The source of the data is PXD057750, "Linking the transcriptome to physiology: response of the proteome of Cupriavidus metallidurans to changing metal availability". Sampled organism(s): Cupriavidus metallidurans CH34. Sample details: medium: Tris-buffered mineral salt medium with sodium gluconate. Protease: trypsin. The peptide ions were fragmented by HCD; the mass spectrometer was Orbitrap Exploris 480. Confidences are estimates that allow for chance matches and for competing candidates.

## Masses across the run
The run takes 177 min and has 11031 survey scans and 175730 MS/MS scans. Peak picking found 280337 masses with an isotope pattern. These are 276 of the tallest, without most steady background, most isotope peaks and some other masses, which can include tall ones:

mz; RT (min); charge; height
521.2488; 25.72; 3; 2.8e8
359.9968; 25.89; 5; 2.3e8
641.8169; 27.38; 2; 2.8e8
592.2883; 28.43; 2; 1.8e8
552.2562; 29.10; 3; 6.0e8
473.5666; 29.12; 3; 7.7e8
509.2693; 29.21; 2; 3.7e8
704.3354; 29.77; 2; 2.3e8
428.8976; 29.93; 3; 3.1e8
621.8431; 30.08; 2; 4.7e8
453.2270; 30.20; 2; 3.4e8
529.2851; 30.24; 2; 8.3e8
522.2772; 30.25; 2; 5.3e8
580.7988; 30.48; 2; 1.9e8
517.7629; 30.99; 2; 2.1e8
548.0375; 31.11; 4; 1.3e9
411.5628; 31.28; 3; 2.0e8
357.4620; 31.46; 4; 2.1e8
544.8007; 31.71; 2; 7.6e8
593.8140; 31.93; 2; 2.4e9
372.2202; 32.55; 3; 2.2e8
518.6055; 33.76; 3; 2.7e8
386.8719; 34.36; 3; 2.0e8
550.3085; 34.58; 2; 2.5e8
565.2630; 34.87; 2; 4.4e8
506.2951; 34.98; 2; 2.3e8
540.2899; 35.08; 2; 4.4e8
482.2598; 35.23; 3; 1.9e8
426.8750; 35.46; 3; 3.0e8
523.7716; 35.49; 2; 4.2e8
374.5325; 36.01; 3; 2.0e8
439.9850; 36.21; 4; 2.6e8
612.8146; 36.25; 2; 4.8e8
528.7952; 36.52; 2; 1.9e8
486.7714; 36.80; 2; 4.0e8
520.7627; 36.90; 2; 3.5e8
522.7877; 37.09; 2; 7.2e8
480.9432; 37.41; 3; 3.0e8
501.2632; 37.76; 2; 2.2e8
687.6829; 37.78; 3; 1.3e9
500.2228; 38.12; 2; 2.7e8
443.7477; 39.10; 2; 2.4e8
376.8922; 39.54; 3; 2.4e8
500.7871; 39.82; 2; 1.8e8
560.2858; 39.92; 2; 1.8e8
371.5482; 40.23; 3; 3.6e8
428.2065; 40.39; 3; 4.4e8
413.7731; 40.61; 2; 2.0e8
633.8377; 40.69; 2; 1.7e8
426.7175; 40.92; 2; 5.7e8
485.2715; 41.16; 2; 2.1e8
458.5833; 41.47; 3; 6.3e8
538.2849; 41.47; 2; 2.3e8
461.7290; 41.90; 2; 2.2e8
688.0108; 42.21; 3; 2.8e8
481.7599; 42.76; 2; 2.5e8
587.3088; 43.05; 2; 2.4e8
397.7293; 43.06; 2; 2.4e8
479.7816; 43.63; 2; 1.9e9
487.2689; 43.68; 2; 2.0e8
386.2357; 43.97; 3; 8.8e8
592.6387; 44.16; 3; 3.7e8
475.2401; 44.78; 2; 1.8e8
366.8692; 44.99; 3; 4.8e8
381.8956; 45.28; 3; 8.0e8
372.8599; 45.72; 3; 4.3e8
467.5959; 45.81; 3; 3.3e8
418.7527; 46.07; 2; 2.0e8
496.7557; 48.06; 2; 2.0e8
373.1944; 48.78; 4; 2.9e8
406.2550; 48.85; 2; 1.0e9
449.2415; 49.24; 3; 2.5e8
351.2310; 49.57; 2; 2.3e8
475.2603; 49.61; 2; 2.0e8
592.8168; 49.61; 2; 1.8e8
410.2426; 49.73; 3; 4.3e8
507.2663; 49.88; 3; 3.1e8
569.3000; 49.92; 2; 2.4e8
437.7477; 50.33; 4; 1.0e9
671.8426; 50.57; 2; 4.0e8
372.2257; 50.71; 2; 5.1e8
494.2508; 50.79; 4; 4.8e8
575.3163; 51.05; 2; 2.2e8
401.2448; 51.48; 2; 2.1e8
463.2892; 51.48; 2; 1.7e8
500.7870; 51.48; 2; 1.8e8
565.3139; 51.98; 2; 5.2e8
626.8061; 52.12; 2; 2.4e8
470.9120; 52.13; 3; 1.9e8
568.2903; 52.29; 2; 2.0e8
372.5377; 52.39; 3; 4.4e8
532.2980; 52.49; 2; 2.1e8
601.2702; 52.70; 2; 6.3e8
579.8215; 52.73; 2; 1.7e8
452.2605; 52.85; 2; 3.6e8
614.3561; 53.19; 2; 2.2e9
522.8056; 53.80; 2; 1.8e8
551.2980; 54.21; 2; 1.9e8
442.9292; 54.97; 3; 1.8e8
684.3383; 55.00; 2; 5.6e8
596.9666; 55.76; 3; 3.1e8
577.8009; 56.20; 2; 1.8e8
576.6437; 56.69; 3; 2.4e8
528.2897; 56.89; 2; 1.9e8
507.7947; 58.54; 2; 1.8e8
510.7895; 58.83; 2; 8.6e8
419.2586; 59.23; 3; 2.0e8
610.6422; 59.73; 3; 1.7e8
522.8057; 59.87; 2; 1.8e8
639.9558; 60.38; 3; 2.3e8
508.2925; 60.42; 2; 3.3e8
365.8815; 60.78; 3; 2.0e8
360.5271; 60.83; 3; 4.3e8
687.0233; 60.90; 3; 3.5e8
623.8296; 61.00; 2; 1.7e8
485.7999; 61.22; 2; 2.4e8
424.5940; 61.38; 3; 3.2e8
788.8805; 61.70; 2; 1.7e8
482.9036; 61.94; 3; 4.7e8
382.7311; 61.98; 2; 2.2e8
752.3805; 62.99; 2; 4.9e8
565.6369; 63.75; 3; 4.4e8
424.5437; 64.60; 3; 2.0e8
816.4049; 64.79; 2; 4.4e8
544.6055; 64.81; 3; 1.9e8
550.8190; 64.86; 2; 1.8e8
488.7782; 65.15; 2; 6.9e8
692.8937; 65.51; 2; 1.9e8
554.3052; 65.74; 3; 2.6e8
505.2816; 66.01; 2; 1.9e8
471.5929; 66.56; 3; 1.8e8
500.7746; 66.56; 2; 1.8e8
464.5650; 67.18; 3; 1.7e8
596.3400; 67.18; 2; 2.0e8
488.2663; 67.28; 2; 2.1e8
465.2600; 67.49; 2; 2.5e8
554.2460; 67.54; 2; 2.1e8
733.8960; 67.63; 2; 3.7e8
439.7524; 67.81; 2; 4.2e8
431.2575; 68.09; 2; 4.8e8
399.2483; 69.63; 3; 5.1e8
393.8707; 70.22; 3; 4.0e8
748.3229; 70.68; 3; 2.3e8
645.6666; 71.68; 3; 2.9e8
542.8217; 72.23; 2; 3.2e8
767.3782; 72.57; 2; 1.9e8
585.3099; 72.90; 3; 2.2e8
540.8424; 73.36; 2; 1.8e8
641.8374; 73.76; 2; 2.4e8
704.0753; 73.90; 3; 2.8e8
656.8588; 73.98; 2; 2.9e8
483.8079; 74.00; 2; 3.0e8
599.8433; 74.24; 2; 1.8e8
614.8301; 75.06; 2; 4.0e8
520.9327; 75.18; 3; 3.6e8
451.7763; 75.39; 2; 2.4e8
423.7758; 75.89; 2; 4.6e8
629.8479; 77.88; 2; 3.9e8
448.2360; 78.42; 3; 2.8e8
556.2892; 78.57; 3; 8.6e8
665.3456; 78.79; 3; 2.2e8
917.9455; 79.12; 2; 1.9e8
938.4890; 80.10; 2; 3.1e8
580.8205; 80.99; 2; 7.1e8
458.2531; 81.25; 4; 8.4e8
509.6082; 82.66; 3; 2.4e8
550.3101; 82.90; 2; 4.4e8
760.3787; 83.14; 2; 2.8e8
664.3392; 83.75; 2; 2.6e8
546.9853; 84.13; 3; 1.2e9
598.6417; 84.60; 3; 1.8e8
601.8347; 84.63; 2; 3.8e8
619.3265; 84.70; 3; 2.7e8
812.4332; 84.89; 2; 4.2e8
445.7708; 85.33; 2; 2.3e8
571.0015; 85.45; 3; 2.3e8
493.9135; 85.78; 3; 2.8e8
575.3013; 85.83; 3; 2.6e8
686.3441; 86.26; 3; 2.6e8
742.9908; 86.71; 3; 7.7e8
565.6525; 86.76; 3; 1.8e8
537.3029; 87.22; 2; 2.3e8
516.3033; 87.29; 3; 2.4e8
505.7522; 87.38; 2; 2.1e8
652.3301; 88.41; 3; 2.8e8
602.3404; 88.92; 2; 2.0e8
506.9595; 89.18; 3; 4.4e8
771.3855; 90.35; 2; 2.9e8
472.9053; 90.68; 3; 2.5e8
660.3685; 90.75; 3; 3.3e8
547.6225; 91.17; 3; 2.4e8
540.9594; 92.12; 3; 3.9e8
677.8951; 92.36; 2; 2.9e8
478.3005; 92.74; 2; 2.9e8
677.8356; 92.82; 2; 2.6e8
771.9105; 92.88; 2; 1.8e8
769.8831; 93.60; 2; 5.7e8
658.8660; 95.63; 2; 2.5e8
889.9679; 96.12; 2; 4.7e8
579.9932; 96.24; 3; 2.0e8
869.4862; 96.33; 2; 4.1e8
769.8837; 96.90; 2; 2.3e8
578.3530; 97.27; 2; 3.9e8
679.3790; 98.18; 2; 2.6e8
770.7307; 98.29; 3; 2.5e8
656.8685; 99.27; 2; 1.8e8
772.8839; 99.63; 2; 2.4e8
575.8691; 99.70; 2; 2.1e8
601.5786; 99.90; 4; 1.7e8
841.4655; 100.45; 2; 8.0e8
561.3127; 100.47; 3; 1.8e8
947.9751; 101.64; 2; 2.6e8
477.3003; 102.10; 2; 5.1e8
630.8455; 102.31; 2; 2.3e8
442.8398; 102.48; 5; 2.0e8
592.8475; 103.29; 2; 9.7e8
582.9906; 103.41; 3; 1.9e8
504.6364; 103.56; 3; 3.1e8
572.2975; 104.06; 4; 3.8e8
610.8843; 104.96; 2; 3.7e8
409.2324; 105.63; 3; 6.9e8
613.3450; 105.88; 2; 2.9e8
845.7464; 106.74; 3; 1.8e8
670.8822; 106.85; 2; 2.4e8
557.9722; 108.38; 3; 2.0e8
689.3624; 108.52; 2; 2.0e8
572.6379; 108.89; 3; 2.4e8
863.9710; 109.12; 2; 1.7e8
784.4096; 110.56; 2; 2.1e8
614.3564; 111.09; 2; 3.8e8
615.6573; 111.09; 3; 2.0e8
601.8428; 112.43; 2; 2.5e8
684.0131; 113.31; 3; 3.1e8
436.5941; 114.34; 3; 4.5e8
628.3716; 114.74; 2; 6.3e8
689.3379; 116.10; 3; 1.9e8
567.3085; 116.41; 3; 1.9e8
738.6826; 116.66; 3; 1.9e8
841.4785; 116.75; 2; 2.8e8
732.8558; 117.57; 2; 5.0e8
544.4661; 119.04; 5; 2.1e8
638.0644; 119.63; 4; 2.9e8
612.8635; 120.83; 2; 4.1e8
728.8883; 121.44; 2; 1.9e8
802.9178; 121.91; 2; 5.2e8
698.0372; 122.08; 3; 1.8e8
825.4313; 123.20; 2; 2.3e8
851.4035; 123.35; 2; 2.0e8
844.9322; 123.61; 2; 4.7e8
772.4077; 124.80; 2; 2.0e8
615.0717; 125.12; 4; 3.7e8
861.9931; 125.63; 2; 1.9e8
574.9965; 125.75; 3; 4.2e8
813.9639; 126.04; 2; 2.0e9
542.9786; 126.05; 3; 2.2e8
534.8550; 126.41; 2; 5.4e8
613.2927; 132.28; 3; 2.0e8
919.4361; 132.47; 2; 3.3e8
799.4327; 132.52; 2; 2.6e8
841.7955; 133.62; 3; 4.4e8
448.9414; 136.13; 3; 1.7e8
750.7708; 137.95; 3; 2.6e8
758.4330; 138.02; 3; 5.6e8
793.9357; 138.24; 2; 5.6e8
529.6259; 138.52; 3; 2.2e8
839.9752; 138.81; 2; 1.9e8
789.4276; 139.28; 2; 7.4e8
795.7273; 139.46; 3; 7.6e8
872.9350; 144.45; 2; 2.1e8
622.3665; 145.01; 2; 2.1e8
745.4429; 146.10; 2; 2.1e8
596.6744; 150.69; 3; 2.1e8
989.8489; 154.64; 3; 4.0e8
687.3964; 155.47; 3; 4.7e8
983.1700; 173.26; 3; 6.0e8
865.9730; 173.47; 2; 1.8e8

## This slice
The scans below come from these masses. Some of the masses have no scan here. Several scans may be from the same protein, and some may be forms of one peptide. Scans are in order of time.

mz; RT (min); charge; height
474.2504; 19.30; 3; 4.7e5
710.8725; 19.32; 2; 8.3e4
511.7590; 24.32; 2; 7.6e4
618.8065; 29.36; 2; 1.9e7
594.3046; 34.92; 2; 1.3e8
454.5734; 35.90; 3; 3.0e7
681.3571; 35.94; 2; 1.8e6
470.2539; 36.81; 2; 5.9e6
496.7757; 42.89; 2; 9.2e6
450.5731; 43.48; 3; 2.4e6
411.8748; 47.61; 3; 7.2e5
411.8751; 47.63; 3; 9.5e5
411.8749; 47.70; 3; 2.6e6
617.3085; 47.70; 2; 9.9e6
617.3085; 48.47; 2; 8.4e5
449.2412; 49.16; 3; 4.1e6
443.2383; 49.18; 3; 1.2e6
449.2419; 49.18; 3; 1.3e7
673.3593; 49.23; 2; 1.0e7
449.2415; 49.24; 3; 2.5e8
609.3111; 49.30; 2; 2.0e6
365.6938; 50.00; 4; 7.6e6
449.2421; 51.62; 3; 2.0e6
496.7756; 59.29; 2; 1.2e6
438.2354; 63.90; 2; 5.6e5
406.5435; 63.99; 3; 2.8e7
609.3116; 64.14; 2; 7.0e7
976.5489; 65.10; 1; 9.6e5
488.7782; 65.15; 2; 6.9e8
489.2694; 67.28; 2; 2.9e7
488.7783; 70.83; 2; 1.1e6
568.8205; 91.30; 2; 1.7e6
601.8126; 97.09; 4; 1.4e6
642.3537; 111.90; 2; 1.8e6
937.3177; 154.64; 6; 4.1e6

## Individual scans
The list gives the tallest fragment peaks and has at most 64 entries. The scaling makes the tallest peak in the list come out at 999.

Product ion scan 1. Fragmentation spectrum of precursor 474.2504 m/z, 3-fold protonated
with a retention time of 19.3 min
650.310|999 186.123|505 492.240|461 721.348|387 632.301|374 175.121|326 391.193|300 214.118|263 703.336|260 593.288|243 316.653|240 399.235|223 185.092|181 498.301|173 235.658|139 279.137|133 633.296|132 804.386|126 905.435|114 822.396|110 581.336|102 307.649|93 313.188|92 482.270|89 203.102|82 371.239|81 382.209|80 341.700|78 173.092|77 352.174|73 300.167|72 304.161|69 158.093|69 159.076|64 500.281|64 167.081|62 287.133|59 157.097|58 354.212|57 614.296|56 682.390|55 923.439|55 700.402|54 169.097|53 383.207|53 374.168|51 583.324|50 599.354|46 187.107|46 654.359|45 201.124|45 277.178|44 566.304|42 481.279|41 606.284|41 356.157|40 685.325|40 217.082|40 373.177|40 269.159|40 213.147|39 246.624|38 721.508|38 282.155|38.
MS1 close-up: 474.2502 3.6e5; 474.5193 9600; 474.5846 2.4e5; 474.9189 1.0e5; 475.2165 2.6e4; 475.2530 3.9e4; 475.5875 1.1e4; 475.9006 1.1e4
Peptide call: GKNVVTTAGTTSER
Confidence in the match: almost certain
From: Glutamate and aspartate transporter subunit periplasmic-binding component of ABC superfamily (gltI, Q1LRE1)
Fragment ions:
650.310	y_6
186.123	b_2
492.240	y_4
721.348	y_7
632.301	y_6-H2O
175.121	y_1
391.193	y_3
214.118	NV internal
703.336	y_7-H2O
593.288	y_5
316.653	y_6-H2O 2+
399.235	b_4
185.092	TT-H2O internal
498.301	b_5
804.386	y_8-H2O
905.435	y_9-H2O
822.396	y_8
581.336	b_6-H2O
313.188	NVV internal
203.102	TT internal
371.239	a_4
382.209	b_4-NH3
341.700	b_7-H2O 2+
173.092	TA internal
352.174	y_7-H2O 2+
300.167	b_3
304.161	y_2
158.093	y_1-NH3
159.076	GT internal
287.133	y_2-NH3
682.390	b_7-H2O
923.439	y_9
700.402	b_7
169.097	b_2-NH3
374.168	y_3-NH3
599.354	b_6
201.124	VT internal
481.279	b_5-NH3
217.082	SE internal
246.624	y_4 2+
282.155	b_3-H2O

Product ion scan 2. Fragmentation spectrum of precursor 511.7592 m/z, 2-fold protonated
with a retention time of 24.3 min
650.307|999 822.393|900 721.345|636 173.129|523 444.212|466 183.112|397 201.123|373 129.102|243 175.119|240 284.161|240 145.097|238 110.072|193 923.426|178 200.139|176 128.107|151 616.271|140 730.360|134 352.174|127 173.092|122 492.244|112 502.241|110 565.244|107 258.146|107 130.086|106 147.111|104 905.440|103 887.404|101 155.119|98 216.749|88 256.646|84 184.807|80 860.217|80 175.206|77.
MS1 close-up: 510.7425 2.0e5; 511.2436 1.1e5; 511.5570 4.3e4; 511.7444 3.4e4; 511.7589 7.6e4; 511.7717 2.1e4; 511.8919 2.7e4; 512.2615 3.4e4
Compared with scan 1, this peptide measures about 398.23 Da lighter. Recurring here: that scan's y_1, y_4, y_6, y_7, y_8 and y_9. Moved by the same mass: scan 1's b_6 to 201.123 (b_2 here).
Peptide call: VTTAGTTSER
Confidence in the match: almost certain
From: Glutamate and aspartate transporter subunit periplasmic-binding component of ABC superfamily (gltI, Q1LRE1)
Fragment ions:
650.307	y_6
822.393	y_8
721.345	y_7
173.129	a_2
183.112	b_2-H2O
201.123	b_2
175.119	y_1
284.161	b_3-H2O
145.097	TA-CO internal
923.426	y_9
352.174	y_7-H2O 2+
173.092	TA internal
492.244	y_4
905.440	y_9-H2O

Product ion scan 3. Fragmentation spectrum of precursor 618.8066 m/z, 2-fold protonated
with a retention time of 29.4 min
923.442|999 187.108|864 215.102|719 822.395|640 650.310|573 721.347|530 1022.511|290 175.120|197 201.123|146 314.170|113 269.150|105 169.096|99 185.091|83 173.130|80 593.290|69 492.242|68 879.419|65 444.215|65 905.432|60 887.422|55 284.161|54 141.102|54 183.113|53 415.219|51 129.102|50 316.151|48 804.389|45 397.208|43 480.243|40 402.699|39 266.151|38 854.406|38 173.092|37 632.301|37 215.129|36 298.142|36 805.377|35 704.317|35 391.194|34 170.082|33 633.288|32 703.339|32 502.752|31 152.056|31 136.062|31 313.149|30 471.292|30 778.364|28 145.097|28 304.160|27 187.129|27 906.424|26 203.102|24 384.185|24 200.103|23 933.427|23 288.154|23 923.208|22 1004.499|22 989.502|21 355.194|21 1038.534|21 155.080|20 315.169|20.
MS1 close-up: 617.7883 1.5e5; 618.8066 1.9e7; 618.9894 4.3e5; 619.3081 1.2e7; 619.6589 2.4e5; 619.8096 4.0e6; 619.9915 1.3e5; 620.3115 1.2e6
Relative to scan 1, this peptide measures about 184.13 Da lighter. Shared peaks include scan 1's y_2, y_3, y_4, y_5, y_6, y_7, y_8 and y_9. Moved by the same mass: scan 1's b_4 to 215.102 (b_2 here), b_5 to 314.170 (b_3 here), b_6 to 415.219 (b_4 here).
Peptide call: N(deam)VVTTAGTTSER
Confidence in the match: almost certain
From: Glutamate and aspartate transporter subunit periplasmic-binding component of ABC superfamily (gltI, Q1LRE1)
Fragment ions:
923.442	y_9
187.108	a_2
215.102	b_2
822.395	y_8
650.310	y_6
721.347	y_7
1022.511	y_10
175.120	y_1
201.123	VT internal
314.170	b_3
185.091	TT-H2O internal
173.130	VT-CO internal
593.290	y_5
492.242	y_4
905.432	y_9-H2O
183.113	VT-H2O internal
415.219	b_4
804.389	y_8-H2O
397.208	b_4-H2O
402.699	y_8-H2O 2+
173.092	TA internal
632.301	y_6-H2O
704.317	y_7-NH3
391.194	y_3
633.288	y_6-NH3
703.339	y_7-H2O
502.752	y_10-H2O 2+
145.097	TA-CO internal
304.160	y_2
906.424	y_9-NH3
203.102	TT internal
1004.499	y_10-H2O
155.080	TA-H2O internal

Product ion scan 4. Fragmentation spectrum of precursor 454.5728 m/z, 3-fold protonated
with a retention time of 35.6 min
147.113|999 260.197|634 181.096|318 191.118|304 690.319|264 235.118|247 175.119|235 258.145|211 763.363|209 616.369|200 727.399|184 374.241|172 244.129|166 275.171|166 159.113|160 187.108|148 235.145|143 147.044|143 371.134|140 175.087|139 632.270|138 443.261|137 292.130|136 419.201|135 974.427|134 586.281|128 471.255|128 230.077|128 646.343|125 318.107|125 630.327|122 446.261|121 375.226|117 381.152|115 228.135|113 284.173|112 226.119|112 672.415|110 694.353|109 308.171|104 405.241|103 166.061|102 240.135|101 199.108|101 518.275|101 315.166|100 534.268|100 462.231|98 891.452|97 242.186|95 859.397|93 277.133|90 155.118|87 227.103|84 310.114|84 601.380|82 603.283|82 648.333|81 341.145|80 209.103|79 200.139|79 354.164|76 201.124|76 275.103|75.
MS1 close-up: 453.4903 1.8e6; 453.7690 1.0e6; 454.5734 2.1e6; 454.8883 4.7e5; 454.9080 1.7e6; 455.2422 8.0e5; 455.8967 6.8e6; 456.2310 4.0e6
Peptide call: KDGGIKDW(ox)ADLK
Confidence in the match: highly likely
From: Glutamate and aspartate transporter subunit periplasmic-binding component of ABC superfamily (gltI, Q1LRE1)
Fragment ions:
147.113	y_1
260.197	y_2
763.363	y_6
244.129	b_2
443.261	a_5
471.255	b_5
230.077	DGG internal
630.327	y_5-H2O
446.261	y_4
375.226	y_3
228.135	GGI internal
226.119	b_2-H2O
891.452	y_7
242.186	y_2-H2O
227.103	b_2-NH3
648.333	y_5
341.145	b_4-NH3

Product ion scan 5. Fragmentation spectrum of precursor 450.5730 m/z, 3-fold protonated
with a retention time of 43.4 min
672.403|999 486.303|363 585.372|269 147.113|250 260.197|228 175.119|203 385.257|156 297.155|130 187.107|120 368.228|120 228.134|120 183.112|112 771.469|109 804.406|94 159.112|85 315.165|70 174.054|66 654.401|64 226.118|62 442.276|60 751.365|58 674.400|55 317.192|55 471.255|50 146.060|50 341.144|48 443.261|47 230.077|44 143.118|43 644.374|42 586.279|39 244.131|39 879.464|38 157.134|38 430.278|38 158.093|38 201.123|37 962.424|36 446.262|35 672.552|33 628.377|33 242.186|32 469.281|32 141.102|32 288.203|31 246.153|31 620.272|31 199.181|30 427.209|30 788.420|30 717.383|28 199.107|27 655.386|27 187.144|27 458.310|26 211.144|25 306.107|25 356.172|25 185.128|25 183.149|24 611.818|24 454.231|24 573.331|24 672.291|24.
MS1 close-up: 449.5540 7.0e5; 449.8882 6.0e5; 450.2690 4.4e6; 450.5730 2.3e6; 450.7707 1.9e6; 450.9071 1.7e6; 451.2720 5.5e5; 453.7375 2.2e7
Compared with scan 4, this peptide measures about 12.00 Da lighter. Recurring here: scan 4's b_2, b_5, y_1, y_2 and y_4. Moved by the same mass: that scan's y_6 to 751.365, y_7 to 879.464.
Peptide call: KDGGIKDW(kyn)ADLK
Confidence in the match: highly likely
From: Glutamate and aspartate transporter subunit periplasmic-binding component of ABC superfamily (gltI, Q1LRE1)
Fragment ions:
147.113	y_1
260.197	y_2
226.118	b_2-H2O
751.365	y_6
471.255	b_5
341.144	b_4-NH3
443.261	a_5
244.131	b_2
879.464	y_7
446.262	y_4
242.186	y_2-H2O
454.231	b_5-NH3

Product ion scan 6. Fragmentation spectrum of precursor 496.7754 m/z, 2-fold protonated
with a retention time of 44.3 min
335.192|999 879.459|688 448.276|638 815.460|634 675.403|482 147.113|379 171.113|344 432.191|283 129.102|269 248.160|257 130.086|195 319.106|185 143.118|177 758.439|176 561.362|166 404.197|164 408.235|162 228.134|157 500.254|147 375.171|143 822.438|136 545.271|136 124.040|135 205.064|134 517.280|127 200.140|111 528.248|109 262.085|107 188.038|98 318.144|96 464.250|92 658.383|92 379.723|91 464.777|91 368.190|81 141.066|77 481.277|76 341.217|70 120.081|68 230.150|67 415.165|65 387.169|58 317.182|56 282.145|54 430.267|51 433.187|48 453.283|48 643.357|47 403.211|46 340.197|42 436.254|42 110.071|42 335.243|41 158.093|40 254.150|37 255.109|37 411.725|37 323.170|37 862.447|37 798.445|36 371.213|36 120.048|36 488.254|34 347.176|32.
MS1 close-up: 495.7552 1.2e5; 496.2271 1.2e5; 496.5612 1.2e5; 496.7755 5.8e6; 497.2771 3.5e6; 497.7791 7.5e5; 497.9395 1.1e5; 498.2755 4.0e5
Peptide call: LGM(ox)NIISTK
Confidence in the match: almost certain
From: Glutamate and aspartate transporter subunit periplasmic-binding component of ABC superfamily (gltI, Q1LRE1)
Fragment ions:
335.192	y_3
879.459	y_8
448.276	y_4
815.460	y_8-CH4SO
675.403	y_6
147.113	y_1
171.113	b_2
432.191	b_4
129.102	y_1-H2O
248.160	y_2
130.086	y_1-NH3
319.106	GM(ox)N internal
143.118	a_2
758.439	y_7-CH4SO
561.362	y_5
404.197	a_4
228.134	NI internal
375.171	M(ox)NI internal
822.438	y_7
545.271	b_5
205.064	GM(ox) internal
517.280	a_5
200.140	NI-CO internal
528.248	b_5-NH3
262.085	M(ox)N internal
318.144	b_3
379.723	y_7-CH4SO 2+
464.777	parent-CH4SO 2+
368.190	b_4-CH4SO
481.277	b_5-CH4SO
341.217	NII internal
230.150	y_2-H2O
415.165	b_4-NH3
317.182	y_3-H2O
430.267	y_4-H2O
403.211	y_7-NH3 2+
254.150	b_3-CH4SO
411.725	y_7 2+
488.254	M(ox)NII internal

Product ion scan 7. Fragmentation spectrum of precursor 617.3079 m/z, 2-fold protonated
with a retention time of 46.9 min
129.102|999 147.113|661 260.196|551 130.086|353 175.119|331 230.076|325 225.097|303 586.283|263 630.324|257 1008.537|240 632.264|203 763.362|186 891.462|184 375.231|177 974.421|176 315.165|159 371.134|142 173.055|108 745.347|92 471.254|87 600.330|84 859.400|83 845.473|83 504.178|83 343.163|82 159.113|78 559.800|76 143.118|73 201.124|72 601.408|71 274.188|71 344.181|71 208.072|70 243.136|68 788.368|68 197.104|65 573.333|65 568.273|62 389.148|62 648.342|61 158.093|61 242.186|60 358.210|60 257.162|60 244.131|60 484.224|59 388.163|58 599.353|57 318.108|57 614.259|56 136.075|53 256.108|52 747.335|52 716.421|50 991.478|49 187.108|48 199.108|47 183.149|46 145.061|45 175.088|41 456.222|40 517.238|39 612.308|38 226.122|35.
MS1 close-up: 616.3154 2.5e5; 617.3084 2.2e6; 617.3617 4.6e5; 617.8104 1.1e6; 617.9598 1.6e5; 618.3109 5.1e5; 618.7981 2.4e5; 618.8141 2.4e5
Against scan 4, this peptide measures about 128.10 Da lighter. Shared peaks include that scan's y_1, y_2, y_3, y_5, y_6 and y_7. Moved by the same mass: scan 4's b_5 to 343.163 (b_4 here).
Peptide call: DGGIKDW(ox)ADLK
Confidence in the match: highly likely
From: Glutamate and aspartate transporter subunit periplasmic-binding component of ABC superfamily (gltI, Q1LRE1)
Fragment ions:
129.102	y_1-H2O
147.113	y_1
260.196	y_2
130.086	y_1-NH3
230.076	b_3
586.283	b_6
630.324	y_5-H2O
763.362	y_6
891.462	y_7
375.231	y_3
974.421	b_9
315.165	a_4
173.055	b_2
745.347	y_6-H2O
471.254	b_5
859.400	b_8
343.163	b_4
559.800	y_10 2+
788.368	b_7
568.273	b_6-H2O
389.148	DW(ox)A internal
648.342	y_5
242.186	y_2-H2O
244.131	KD internal
318.108	DW(ox) internal
145.061	a_2
517.238	KDW(ox)A internal

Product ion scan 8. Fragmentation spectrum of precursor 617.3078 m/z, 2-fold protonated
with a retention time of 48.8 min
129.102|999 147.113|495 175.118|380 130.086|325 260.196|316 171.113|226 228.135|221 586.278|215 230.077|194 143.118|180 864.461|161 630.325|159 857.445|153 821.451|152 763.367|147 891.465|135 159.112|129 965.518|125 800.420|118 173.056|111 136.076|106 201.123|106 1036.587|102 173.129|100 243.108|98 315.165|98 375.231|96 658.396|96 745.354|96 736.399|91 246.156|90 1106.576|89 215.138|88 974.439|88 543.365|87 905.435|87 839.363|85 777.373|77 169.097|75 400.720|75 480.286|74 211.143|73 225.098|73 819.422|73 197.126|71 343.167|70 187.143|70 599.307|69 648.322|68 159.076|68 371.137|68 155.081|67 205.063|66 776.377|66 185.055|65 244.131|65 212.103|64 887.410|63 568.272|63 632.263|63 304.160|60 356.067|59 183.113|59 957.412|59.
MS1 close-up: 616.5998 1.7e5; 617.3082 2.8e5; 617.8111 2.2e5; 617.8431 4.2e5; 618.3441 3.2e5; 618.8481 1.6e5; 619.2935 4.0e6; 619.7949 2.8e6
Same precursor as scan 7, but 2 min later. Shared peaks include that scan's b_3, b_4, b_6, b_9, y_1, y_2, y_6 and y_7.
Peptide call: DGGIKDW(ox)ADLK
Confidence in the match: more likely than not
From: Glutamate and aspartate transporter subunit periplasmic-binding component of ABC superfamily (gltI, Q1LRE1), if the peptide is right
Fragment ions:
129.102	y_1-H2O
147.113	y_1
130.086	y_1-NH3
260.196	y_2
228.135	GGI internal
586.278	b_6
230.077	b_3
630.325	y_5-H2O
763.367	y_6
891.465	y_7
173.056	b_2
315.165	a_4
745.354	y_6-H2O
974.439	b_9
343.167	b_4
568.272	b_6-H2O
957.412	b_9-NH3

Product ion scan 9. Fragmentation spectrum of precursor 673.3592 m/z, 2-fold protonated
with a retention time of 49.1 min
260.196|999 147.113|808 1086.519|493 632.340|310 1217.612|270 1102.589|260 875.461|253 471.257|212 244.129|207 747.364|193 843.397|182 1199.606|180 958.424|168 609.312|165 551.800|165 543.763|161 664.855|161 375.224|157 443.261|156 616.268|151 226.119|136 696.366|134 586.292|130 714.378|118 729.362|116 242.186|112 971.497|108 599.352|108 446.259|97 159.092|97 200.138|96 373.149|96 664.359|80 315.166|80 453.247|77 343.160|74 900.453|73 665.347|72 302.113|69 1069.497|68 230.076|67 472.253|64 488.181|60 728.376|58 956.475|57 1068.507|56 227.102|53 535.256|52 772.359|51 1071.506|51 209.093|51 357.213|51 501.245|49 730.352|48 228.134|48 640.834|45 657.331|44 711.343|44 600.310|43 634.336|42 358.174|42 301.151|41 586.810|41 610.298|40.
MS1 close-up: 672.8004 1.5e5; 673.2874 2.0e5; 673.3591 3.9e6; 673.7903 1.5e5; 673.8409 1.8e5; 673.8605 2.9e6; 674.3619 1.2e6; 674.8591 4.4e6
Compared with scan 5, the neutral mass is about 3.99 Da lighter. Recurring here: that scan's b_2, b_5, y_1, y_2 and y_4. Shifted by that mass: that scan's y_6 to 747.364, y_7 to 875.461.
Peptide call: KDGGIKDWADLK
Confidence in the match: almost certain
From: Glutamate and aspartate transporter subunit periplasmic-binding component of ABC superfamily (gltI, Q1LRE1)
Fragment ions:
260.196	y_2
147.113	y_1
1086.519	b_10
632.340	y_5
1217.612	y_11
1102.589	y_10
875.461	y_7
471.257	b_5
244.129	b_2
747.364	y_6
1199.606	b_11
609.312	y_11 2+
551.800	y_10 2+
543.763	b_10 2+
375.224	y_3
443.261	a_5
226.119	b_2-H2O
696.366	b_7-H2O
714.378	b_7
729.362	y_6-H2O
242.186	y_2-H2O
971.497	b_9
599.352	b_6
446.259	y_4
159.092	imm W
373.149	DWA internal
664.359	parent-H2O 2+
453.247	b_5-H2O
343.160	DGGI internal
900.453	b_8
302.113	DW internal
1069.497	b_10-NH3
230.076	DGG internal
488.181	DWAD internal
1068.507	b_10-H2O
227.102	b_2-NH3
535.256	b_10-NH3 2+
357.213	y_3-H2O
501.245	KDWA internal
228.134	GGI internal
600.310	b_11 2+
358.174	b_4
301.151	b_3

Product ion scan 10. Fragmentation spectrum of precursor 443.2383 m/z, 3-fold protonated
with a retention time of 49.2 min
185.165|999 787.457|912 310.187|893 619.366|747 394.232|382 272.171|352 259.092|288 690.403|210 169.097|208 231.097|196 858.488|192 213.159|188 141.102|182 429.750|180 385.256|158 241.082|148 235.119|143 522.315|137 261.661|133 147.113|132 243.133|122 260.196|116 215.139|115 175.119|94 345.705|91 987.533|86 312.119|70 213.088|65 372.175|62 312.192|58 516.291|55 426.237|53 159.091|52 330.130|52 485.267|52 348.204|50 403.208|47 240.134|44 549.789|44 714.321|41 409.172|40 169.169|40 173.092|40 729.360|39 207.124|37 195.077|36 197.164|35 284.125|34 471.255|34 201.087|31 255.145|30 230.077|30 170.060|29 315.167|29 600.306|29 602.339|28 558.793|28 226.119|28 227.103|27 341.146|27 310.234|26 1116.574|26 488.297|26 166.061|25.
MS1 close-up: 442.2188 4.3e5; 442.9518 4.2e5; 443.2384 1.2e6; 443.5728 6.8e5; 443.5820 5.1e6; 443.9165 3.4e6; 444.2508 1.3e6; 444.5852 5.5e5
Peptide call: KDGGIKD(-h2o)WADLK
Confidence in the match: less likely
Other contenders: KDGGIKDWAD(-h2o)LK, less likely
Same sequence; the site is what is uncertain.
From: Glutamate and aspartate transporter subunit periplasmic-binding component of ABC superfamily (gltI, Q1LRE1), if the peptide is right
Fragment ions (best match):
147.113	y_1
260.196	y_2
159.091	imm W
729.360	y_6
284.125	b_3-NH3
471.255	b_5
600.306	y_11 2+
226.119	b_2-H2O
227.103	b_2-NH3
341.146	b_4-NH3

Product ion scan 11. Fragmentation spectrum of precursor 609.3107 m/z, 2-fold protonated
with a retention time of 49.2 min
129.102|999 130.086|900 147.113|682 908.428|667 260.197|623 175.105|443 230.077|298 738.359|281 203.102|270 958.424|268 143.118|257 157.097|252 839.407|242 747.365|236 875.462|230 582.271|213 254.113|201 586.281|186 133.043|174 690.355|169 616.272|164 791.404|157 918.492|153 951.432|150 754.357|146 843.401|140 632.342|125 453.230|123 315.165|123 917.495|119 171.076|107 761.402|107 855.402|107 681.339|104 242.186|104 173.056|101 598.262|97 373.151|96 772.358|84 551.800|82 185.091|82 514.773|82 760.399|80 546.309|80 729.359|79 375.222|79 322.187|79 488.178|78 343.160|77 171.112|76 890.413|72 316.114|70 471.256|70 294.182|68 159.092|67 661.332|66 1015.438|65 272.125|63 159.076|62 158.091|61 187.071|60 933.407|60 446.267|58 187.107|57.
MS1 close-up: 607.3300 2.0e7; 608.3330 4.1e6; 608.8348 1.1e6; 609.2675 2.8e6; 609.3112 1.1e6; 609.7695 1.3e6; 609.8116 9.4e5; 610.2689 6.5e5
Compared with scan 7, this peptide measures about 15.99 Da lighter. Recurring here: scan 7's b_2, b_3, b_4, b_5, b_6, y_1, y_2 and y_3. Shifted by that mass: that scan's b_7 to 772.358, b_8 to 843.401, b_9 to 958.424, y_5 to 632.342, y_6 to 747.365.
Peptide call: DGGIKDWADLK
Confidence in the match: almost certain
From: Glutamate and aspartate transporter subunit periplasmic-binding component of ABC superfamily (gltI, Q1LRE1)
Fragment ions:
129.102	y_1-H2O
130.086	y_1-NH3
147.113	y_1
260.197	y_2
230.077	b_3
958.424	b_9
747.365	y_6
875.462	y_7
586.281	b_6
754.357	b_7-H2O
843.401	b_8
632.342	y_5
315.165	a_4
242.186	y_2-H2O
173.056	b_2
373.151	DWA internal
772.358	b_7
551.800	y_10 2+
514.773	y_9-NH3 2+
729.359	y_6-H2O
375.222	y_3
488.178	DWAD internal
343.160	b_4
471.256	b_5
159.092	imm W
446.267	y_4

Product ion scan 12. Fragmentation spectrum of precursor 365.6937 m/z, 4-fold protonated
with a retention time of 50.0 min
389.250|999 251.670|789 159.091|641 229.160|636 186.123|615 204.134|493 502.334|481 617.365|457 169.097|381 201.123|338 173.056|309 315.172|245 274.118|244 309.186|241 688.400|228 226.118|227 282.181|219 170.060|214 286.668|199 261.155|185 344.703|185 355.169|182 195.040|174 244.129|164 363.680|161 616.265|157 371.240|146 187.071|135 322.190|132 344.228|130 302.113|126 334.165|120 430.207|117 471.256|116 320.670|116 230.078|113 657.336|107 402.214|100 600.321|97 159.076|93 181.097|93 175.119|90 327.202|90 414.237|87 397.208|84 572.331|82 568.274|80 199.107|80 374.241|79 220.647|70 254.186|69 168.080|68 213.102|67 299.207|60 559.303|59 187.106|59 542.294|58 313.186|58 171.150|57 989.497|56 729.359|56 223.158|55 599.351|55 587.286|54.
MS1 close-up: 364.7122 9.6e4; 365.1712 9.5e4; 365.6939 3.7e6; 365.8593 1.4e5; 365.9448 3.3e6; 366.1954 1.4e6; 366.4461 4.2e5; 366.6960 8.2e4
Peptide call: DGGIKDWADLK(cam)GK
Confidence in the match: about even
Other contenders: DGGIKDWADLKGK(cam), less likely
Same sequence; the site is what is uncertain.
From: Glutamate and aspartate transporter subunit periplasmic-binding component of ABC superfamily (gltI, Q1LRE1), if the peptide is right
Fragment ions (best match):
389.250	y_3
251.670	y_4 2+
159.091	imm W
186.123	y_2-H2O
204.134	y_2
502.334	y_4
617.365	y_5
173.056	b_2
274.118	DW-CO internal
309.186	y_5 2+
688.400	y_6
344.703	y_6 2+
244.129	KD internal
371.240	y_3-H2O
187.071	AD internal
302.113	DW internal
430.207	KDW internal
471.256	b_5
230.078	b_3
657.336	b_12 2+
159.076	AD-CO internal
414.237	DLK(cam) internal
568.274	b_6-H2O
299.207	LK(cam) internal
559.303	y_9 2+
187.106	y_2-NH3
989.497	y_8
599.351	y_5-H2O

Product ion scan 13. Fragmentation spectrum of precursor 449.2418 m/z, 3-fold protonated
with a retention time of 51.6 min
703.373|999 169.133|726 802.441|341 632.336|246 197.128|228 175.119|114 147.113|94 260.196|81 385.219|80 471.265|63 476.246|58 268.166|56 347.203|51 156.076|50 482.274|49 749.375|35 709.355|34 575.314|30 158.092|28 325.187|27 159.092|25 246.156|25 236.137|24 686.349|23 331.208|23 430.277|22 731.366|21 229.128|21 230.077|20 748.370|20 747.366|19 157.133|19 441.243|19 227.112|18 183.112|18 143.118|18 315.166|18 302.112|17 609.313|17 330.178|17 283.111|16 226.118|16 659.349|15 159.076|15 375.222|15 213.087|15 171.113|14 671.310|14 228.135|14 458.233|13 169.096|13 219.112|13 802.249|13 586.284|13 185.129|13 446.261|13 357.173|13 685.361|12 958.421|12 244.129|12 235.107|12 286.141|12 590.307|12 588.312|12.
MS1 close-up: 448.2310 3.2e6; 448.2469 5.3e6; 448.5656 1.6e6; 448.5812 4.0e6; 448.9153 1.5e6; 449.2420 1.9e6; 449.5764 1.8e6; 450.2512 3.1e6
Same neutral mass as scan 9, in a different charge state, but 3 min later. The peaks in common include scan 9's b_2, y_1, y_2, y_3, y_4, y_5, y_6 and y_11 2+.
Peptide call: KDGGIKDWADLK
Confidence in the match: highly likely
From: Glutamate and aspartate transporter subunit periplasmic-binding component of ABC superfamily (gltI, Q1LRE1)
Fragment ions:
632.336	y_5
147.113	y_1
260.196	y_2
159.092	imm W
747.366	y_6
609.313	y_11 2+
226.118	b_2-H2O
375.222	y_3
446.261	y_4
244.129	b_2
Probably co-isolated: RIDPIGTC(cam)VGVR, charge 3, m/z 448.25; its peaks: y_1 175.119, y_3 331.208, b_3 385.219, y_4 430.277, b_4 482.274, y_5 590.307

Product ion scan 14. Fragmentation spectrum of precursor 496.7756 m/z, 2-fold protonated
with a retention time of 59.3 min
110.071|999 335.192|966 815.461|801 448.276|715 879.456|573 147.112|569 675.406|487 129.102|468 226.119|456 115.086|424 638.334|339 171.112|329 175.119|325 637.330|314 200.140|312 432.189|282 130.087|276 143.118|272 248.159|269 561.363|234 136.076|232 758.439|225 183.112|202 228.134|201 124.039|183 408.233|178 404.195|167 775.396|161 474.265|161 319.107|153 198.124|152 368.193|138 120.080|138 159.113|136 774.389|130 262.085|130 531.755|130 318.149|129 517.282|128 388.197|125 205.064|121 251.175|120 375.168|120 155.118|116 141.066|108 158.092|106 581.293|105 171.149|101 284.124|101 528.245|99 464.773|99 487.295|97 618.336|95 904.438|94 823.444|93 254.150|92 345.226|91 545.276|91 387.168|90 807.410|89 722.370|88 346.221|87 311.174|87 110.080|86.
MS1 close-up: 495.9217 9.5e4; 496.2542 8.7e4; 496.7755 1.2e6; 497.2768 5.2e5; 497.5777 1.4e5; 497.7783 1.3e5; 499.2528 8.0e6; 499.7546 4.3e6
The same precursor as scan 6, but 15 min later. The peaks in common include scan 6's b_5, y_1, y_2, y_3, y_4, y_5, y_6 and y_8.
Peptide call: LGM(ox)NIISTK
Confidence in the match: almost certain
From: Glutamate and aspartate transporter subunit periplasmic-binding component of ABC superfamily (gltI, Q1LRE1)
Fragment ions:
335.192	y_3
815.461	y_8-CH4SO
448.276	y_4
879.456	y_8
147.112	y_1
675.406	y_6
129.102	y_1-H2O
171.112	b_2
432.189	b_4
130.087	y_1-NH3
143.118	a_2
248.159	y_2
561.363	y_5
758.439	y_7-CH4SO
404.195	a_4
319.107	GM(ox)N internal
368.193	b_4-CH4SO
318.149	b_3
517.282	a_5
375.168	M(ox)NI internal
528.245	b_5-NH3
464.773	parent-CH4SO 2+
254.150	b_3-CH4SO
545.276	b_5

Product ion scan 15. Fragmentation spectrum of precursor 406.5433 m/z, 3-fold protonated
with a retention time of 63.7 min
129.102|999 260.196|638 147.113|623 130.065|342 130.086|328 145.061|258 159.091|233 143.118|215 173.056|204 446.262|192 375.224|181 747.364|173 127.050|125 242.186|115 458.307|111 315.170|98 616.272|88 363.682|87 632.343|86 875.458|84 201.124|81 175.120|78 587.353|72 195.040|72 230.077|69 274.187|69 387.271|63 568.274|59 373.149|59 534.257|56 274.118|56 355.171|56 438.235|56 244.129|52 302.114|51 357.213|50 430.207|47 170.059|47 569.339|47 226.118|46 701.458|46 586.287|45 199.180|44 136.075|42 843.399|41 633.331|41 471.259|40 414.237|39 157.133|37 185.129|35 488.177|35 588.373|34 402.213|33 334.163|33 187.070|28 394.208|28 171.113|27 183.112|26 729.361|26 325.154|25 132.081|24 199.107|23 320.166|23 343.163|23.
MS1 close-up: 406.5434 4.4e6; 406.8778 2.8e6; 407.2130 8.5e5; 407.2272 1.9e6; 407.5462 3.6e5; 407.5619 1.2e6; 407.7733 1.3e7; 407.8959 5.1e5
Same neutral mass as scan 11, at another charge, but 15 min later. Recurring here: that scan's b_8, y_1, y_2, y_3, y_4, y_5, y_6 and y_7.
Peptide call: DGGIKDWADLK
Confidence in the match: almost certain
From: Glutamate and aspartate transporter subunit periplasmic-binding component of ABC superfamily (gltI, Q1LRE1)
Fragment ions:
129.102	y_1-H2O
260.196	y_2
147.113	y_1
130.086	y_1-NH3
145.061	a_2
159.091	imm W
143.118	GI-CO internal
173.056	b_2
446.262	y_4
375.224	y_3
747.364	y_6
242.186	y_2-H2O
632.343	y_5
875.458	y_7
230.077	b_3
568.274	b_6-H2O
373.149	DWA internal
274.118	DW-CO internal
438.235	y_7 2+
244.129	KD internal
302.114	DW internal
357.213	y_3-H2O
430.207	KDW internal
586.287	b_6
843.399	b_8
471.259	b_5
414.237	GIKD internal
488.177	DWAD internal
187.070	AD internal
171.113	GI internal
729.361	y_6-H2O
325.154	b_4-H2O
343.163	b_4
Probably co-isolated: KFEEVEALVR, charge 3, m/z 407.23; its peaks: y_1 175.120, y_2 274.187, y_3 387.271, y_4 458.307, b_4 534.257, y_5 587.353

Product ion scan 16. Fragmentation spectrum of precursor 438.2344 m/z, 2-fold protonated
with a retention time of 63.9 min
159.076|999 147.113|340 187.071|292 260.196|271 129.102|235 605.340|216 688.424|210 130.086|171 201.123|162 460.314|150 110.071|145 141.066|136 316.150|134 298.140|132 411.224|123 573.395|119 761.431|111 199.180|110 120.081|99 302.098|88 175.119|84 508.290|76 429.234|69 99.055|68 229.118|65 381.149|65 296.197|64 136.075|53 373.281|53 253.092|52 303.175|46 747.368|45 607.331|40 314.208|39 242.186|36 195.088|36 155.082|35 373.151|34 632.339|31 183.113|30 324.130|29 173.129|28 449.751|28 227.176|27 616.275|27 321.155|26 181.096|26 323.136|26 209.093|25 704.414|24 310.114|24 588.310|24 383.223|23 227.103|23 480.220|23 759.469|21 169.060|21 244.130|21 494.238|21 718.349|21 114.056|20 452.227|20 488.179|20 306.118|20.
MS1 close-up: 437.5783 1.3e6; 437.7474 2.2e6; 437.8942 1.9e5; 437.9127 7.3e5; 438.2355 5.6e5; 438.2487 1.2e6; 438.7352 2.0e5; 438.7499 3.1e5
Against scan 11, this peptide measures about 342.15 Da lighter. Shared peaks include that scan's y_1, y_2, y_5 and y_6. Shifted by that mass: scan 11's b_6 to 244.130 (b_2 here), b_9 to 616.275 (b_5 here).
Peptide call: KDWADLK
Confidence in the match: highly likely
From: Glutamate and aspartate transporter subunit periplasmic-binding component of ABC superfamily (gltI, Q1LRE1)
Fragment ions:
147.113	y_1
260.196	y_2
129.102	y_1-H2O
130.086	y_1-NH3
429.234	parent-H2O 2+
747.368	y_6
242.186	y_2-H2O
632.339	y_5
616.275	b_5
227.103	b_2-NH3
244.130	b_2

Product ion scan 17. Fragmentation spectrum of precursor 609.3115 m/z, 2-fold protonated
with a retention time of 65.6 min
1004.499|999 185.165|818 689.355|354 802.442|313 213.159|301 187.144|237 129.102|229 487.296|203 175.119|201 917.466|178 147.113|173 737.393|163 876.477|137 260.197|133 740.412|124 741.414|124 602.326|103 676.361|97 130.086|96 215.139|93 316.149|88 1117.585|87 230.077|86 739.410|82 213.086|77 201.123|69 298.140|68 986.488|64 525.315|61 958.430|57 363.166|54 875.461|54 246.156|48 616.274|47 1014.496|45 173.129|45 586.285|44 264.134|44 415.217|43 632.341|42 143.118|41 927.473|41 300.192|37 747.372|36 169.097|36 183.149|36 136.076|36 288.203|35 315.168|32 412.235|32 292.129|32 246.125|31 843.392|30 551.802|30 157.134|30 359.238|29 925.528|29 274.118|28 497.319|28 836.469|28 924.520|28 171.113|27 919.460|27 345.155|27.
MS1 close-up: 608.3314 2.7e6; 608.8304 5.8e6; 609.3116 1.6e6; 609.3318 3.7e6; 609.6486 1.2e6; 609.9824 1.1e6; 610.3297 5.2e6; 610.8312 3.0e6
The same neutral mass as scan 15, at another charge, but 2 min later. Shared peaks include scan 15's b_3, b_6, b_8, y_1, y_2, y_5, y_6 and y_7.
Peptide call: DGGIKDWADLK
Confidence in the match: highly likely
From: Glutamate and aspartate transporter subunit periplasmic-binding component of ABC superfamily (gltI, Q1LRE1)
Fragment ions:
129.102	y_1-H2O
147.113	y_1
260.197	y_2
130.086	y_1-NH3
230.077	b_3
958.430	b_9
875.461	y_7
586.285	b_6
632.341	y_5
747.372	y_6
843.392	b_8
551.802	y_10 2+
Probably co-isolated: VLSDLSDQLAR, charge 2, m/z 608.83; its peaks: y_1 175.119, b_2 213.159, y_2 246.156, b_3 300.192, y_3 359.238, b_4 415.217, y_4 487.296, y_5 602.326, y_6 689.355, y_7 802.442, y_8 917.466, y_9 1004.499, y_10 1117.585

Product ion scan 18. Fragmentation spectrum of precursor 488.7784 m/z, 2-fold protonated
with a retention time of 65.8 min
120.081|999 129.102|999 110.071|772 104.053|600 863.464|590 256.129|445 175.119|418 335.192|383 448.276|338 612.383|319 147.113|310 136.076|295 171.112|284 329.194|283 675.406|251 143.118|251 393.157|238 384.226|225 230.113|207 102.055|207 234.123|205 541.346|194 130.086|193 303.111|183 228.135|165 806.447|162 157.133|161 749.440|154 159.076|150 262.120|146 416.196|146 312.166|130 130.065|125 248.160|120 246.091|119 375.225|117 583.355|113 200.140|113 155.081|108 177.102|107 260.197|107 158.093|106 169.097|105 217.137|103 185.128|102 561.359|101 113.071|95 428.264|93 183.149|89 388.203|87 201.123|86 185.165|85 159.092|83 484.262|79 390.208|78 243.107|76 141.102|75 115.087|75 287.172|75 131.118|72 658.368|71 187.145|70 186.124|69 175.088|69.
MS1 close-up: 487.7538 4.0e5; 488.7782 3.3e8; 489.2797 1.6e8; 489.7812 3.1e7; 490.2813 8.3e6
Against scan 6, this peptide measures about 15.99 Da lighter. The peaks in common include that scan's b_2, y_1, y_2, y_3, y_4, y_5 and y_6. Shifted by that mass: scan 6's b_4 to 416.196, y_7 to 806.447, y_8 to 863.464.
Peptide call: LGMNIISTK
Confidence in the match: almost certain
From: Glutamate and aspartate transporter subunit periplasmic-binding component of ABC superfamily (gltI, Q1LRE1)
Fragment ions:
129.102	y_1-H2O
104.053	imm M
863.464	y_8
335.192	y_3
448.276	y_4
147.113	y_1
171.112	b_2
675.406	y_6
143.118	a_2
130.086	y_1-NH3
303.111	GMN internal
806.447	y_7
416.196	b_4
248.160	y_2
561.359	y_5
388.203	a_4

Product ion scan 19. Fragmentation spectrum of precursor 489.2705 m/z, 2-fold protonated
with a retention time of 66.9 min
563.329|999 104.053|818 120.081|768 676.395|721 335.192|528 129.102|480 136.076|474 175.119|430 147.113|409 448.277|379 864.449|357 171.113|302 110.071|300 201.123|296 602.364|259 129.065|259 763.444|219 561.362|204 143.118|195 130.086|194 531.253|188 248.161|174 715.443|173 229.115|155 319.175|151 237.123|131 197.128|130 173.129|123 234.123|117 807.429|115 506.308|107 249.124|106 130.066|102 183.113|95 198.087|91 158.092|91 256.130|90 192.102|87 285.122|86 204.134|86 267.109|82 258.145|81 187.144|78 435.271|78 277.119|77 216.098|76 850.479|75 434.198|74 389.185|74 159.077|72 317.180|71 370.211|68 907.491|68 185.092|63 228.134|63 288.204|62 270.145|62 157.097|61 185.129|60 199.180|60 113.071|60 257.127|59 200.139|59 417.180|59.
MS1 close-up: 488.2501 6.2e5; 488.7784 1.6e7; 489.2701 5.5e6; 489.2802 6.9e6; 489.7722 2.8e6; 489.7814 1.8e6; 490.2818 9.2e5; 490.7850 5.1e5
Compared with scan 18, the neutral mass is about 0.98 Da heavier. Recurring here: that scan's b_2, y_1, y_2, y_3, y_4 and y_5. Shifted by that mass: scan 18's b_4 to 417.180, y_7 to 807.429, y_8 to 864.449.
Peptide call: LGMN(deam)IISTK
Confidence in the match: almost certain
From: Glutamate and aspartate transporter subunit periplasmic-binding component of ABC superfamily (gltI, Q1LRE1)
Fragment ions:
104.053	imm M
335.192	y_3
129.102	y_1-H2O
147.113	y_1
448.277	y_4
864.449	y_8
171.113	b_2
561.362	y_5
143.118	a_2
130.086	y_1-NH3
248.161	y_2
807.429	y_7
389.185	a_4
317.180	y_3-H2O
417.180	b_4

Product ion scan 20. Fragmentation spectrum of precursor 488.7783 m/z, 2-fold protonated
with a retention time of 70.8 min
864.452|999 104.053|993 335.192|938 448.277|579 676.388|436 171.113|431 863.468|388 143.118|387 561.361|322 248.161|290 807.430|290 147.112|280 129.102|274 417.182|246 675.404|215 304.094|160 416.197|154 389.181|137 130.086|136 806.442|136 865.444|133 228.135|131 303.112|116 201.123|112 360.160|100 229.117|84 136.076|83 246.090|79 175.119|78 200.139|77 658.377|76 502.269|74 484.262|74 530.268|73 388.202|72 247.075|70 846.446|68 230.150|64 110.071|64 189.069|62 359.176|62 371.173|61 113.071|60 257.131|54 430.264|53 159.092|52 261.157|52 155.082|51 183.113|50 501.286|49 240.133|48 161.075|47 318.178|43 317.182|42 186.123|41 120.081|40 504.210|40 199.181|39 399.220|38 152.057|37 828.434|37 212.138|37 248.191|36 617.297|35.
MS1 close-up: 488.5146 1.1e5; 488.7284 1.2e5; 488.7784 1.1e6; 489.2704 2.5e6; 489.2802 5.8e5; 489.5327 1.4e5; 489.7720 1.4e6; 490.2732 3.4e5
The same precursor as scan 18, but 5 min later. Shared peaks include scan 18's y_1, y_2, y_3, y_4, y_5, y_6, y_7 and y_8.
Peptide call: LGMNIISTK
Confidence in the match: almost certain
From: Glutamate and aspartate transporter subunit periplasmic-binding component of ABC superfamily (gltI, Q1LRE1)
Fragment ions:
104.053	imm M
335.192	y_3
448.277	y_4
171.113	b_2
863.468	y_8
143.118	a_2
561.361	y_5
248.161	y_2
147.112	y_1
129.102	y_1-H2O
675.404	y_6
416.197	b_4
130.086	y_1-NH3
806.442	y_7
228.135	NI internal
303.112	GMN internal
201.123	IS internal
246.090	MN internal
200.139	NI-CO internal
658.377	y_6-NH3
388.202	a_4
846.446	y_8-NH3
230.150	y_2-H2O
189.069	GM internal
359.176	MNI internal
430.264	y_4-H2O
183.113	IS-H2O internal
161.075	GM-CO internal
317.182	y_3-H2O

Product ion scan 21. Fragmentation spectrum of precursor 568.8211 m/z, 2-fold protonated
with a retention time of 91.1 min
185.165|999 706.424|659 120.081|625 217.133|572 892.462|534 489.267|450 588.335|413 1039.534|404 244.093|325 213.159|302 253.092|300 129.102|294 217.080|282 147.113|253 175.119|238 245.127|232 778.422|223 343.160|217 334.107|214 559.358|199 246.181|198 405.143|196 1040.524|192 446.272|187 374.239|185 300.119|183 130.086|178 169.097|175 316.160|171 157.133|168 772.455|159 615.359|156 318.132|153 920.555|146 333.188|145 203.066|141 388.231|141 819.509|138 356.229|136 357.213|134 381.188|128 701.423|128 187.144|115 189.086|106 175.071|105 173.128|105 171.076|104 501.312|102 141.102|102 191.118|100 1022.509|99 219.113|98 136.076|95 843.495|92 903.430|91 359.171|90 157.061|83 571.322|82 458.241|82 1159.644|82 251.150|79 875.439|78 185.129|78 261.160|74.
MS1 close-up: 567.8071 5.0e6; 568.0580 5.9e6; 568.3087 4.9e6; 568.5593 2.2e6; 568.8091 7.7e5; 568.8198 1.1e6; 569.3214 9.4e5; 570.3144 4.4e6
Peptide call: TDTIFIIGTR
Confidence in the match: almost certain
From: Glutamate and aspartate transporter subunit periplasmic-binding component of ABC superfamily (gltI, Q1LRE1)
Fragment ions:
706.424	y_6
120.081	imm F
217.080	b_2
175.119	y_1
559.358	y_5
446.272	y_4
300.119	b_3-H2O
316.160	y_3-NH3
318.132	b_3
920.555	y_8
333.188	y_3
819.509	y_7
189.086	a_2

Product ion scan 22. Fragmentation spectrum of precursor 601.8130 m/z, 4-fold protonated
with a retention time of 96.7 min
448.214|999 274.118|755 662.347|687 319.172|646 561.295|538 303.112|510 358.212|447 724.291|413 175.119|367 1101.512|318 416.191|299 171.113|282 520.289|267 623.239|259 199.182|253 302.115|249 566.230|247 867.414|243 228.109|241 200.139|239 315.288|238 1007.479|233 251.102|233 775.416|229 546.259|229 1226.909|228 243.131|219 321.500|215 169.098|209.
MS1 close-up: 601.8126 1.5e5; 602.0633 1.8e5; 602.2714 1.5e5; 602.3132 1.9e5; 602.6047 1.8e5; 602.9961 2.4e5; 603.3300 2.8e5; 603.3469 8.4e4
Peptide call: LGMNIISTKDHGQSFLTLESGR
Confidence in the match: highly likely
From: Glutamate and aspartate transporter subunit periplasmic-binding component of ABC superfamily (gltI, Q1LRE1)
Fragment ions:
448.214	y_4
662.347	y_6
319.172	y_3
561.295	y_5
303.112	GMN internal
175.119	y_1
416.191	b_4
171.113	b_2

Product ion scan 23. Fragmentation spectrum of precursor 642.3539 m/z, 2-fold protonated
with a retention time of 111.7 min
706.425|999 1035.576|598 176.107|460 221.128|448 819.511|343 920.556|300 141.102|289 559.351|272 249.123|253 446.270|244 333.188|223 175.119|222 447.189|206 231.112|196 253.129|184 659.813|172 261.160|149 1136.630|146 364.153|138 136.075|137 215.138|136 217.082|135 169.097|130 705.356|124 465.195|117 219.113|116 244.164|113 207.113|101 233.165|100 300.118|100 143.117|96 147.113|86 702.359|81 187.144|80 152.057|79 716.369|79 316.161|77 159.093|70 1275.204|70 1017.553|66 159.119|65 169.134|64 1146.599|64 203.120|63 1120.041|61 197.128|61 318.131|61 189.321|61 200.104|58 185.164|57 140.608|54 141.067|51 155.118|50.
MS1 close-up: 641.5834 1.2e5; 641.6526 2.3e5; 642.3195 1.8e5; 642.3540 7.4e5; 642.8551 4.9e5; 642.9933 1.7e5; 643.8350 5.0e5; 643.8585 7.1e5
Against scan 21, the neutral mass is about 147.07 Da heavier. Recurring here: scan 21's y_1, y_3, y_4, y_5, y_6, y_7 and y_8. Moved by the same mass: scan 21's b_2 to 364.153 (b_3 here), b_3 to 465.195 (b_4 here).
Peptide call: FTDTIFIIGTR
Confidence in the match: almost certain
From: Glutamate and aspartate transporter subunit periplasmic-binding component of ABC superfamily (gltI, Q1LRE1)
Fragment ions:
706.425	y_6
1035.576	y_9
221.128	a_2
819.511	y_7
920.556	y_8
559.351	y_5
249.123	b_2
446.270	y_4
333.188	y_3
175.119	y_1
447.189	b_4-H2O
231.112	b_2-H2O
261.160	IF internal
1136.630	y_10
364.153	b_3
215.138	TI internal
217.082	TD internal
465.195	b_4
233.165	IF-CO internal
300.118	TDT-H2O internal
187.144	TI-CO internal
316.161	y_3-NH3
197.128	TI-H2O internal
318.131	TDT internal

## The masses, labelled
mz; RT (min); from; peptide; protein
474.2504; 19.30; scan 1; GKNVVTTAGTTSER; gltI
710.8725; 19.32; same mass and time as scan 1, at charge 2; GKNVVTTAGTTSER; gltI
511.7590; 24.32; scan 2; VTTAGTTSER; gltI
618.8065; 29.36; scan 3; N(deam)VVTTAGTTSER; gltI
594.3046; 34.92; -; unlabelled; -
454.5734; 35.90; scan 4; KDGGIKDW(ox)ADLK; gltI
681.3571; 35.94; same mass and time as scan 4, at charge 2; KDGGIKDW(ox)ADLK; gltI
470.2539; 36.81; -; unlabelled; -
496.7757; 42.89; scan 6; LGM(ox)NIISTK; gltI
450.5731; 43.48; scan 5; KDGGIKDW(kyn)ADLK; gltI
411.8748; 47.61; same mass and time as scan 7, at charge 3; DGGIKDW(ox)ADLK; gltI
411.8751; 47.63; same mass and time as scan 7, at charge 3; DGGIKDW(ox)ADLK; gltI
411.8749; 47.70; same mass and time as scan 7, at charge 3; DGGIKDW(ox)ADLK; gltI
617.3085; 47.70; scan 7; DGGIKDW(ox)ADLK; gltI
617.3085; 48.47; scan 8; DGGIKDW(ox)ADLK (uncertain); gltI, if the peptide is right
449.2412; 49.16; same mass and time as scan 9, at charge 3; KDGGIKDWADLK; gltI
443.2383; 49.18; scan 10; KDGGIKD(-h2o)WADLK (only a guess); gltI, if the peptide is right
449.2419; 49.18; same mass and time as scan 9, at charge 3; KDGGIKDWADLK; gltI
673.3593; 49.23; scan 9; KDGGIKDWADLK; gltI
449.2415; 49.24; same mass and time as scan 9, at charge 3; KDGGIKDWADLK; gltI
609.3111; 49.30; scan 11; DGGIKDWADLK; gltI
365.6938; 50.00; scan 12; DGGIKDWADLK(cam)GK (only a guess); gltI, if the peptide is right
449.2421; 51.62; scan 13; KDGGIKDWADLK; gltI
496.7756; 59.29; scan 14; LGM(ox)NIISTK; gltI
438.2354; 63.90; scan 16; KDWADLK; gltI
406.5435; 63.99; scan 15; DGGIKDWADLK; gltI
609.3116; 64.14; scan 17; DGGIKDWADLK; gltI
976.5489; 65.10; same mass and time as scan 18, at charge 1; LGMNIISTK; gltI
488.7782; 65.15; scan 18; LGMNIISTK; gltI
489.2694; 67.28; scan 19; LGMN(deam)IISTK; gltI
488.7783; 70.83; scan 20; LGMNIISTK; gltI
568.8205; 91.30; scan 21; TDTIFIIGTR; gltI
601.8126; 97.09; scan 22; LGMNIISTKDHGQSFLTLESGR; gltI
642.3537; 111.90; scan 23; FTDTIFIIGTR; gltI
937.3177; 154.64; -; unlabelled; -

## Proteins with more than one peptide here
- Scans 1, 2, 3, 4, 5, 6, 7, 9, 11, 13, 14, 15, 16, 17, 18, 19, 20, 21, 22 and 23: 10 peptides of Glutamate and aspartate transporter subunit periplasmic-binding component of ABC superfamily (gltI, Q1LRE1). These scans cover residues 123-133, 138-163 and 174-195 of its 299 residues. Scans 8, 10 and 12 may belong here too.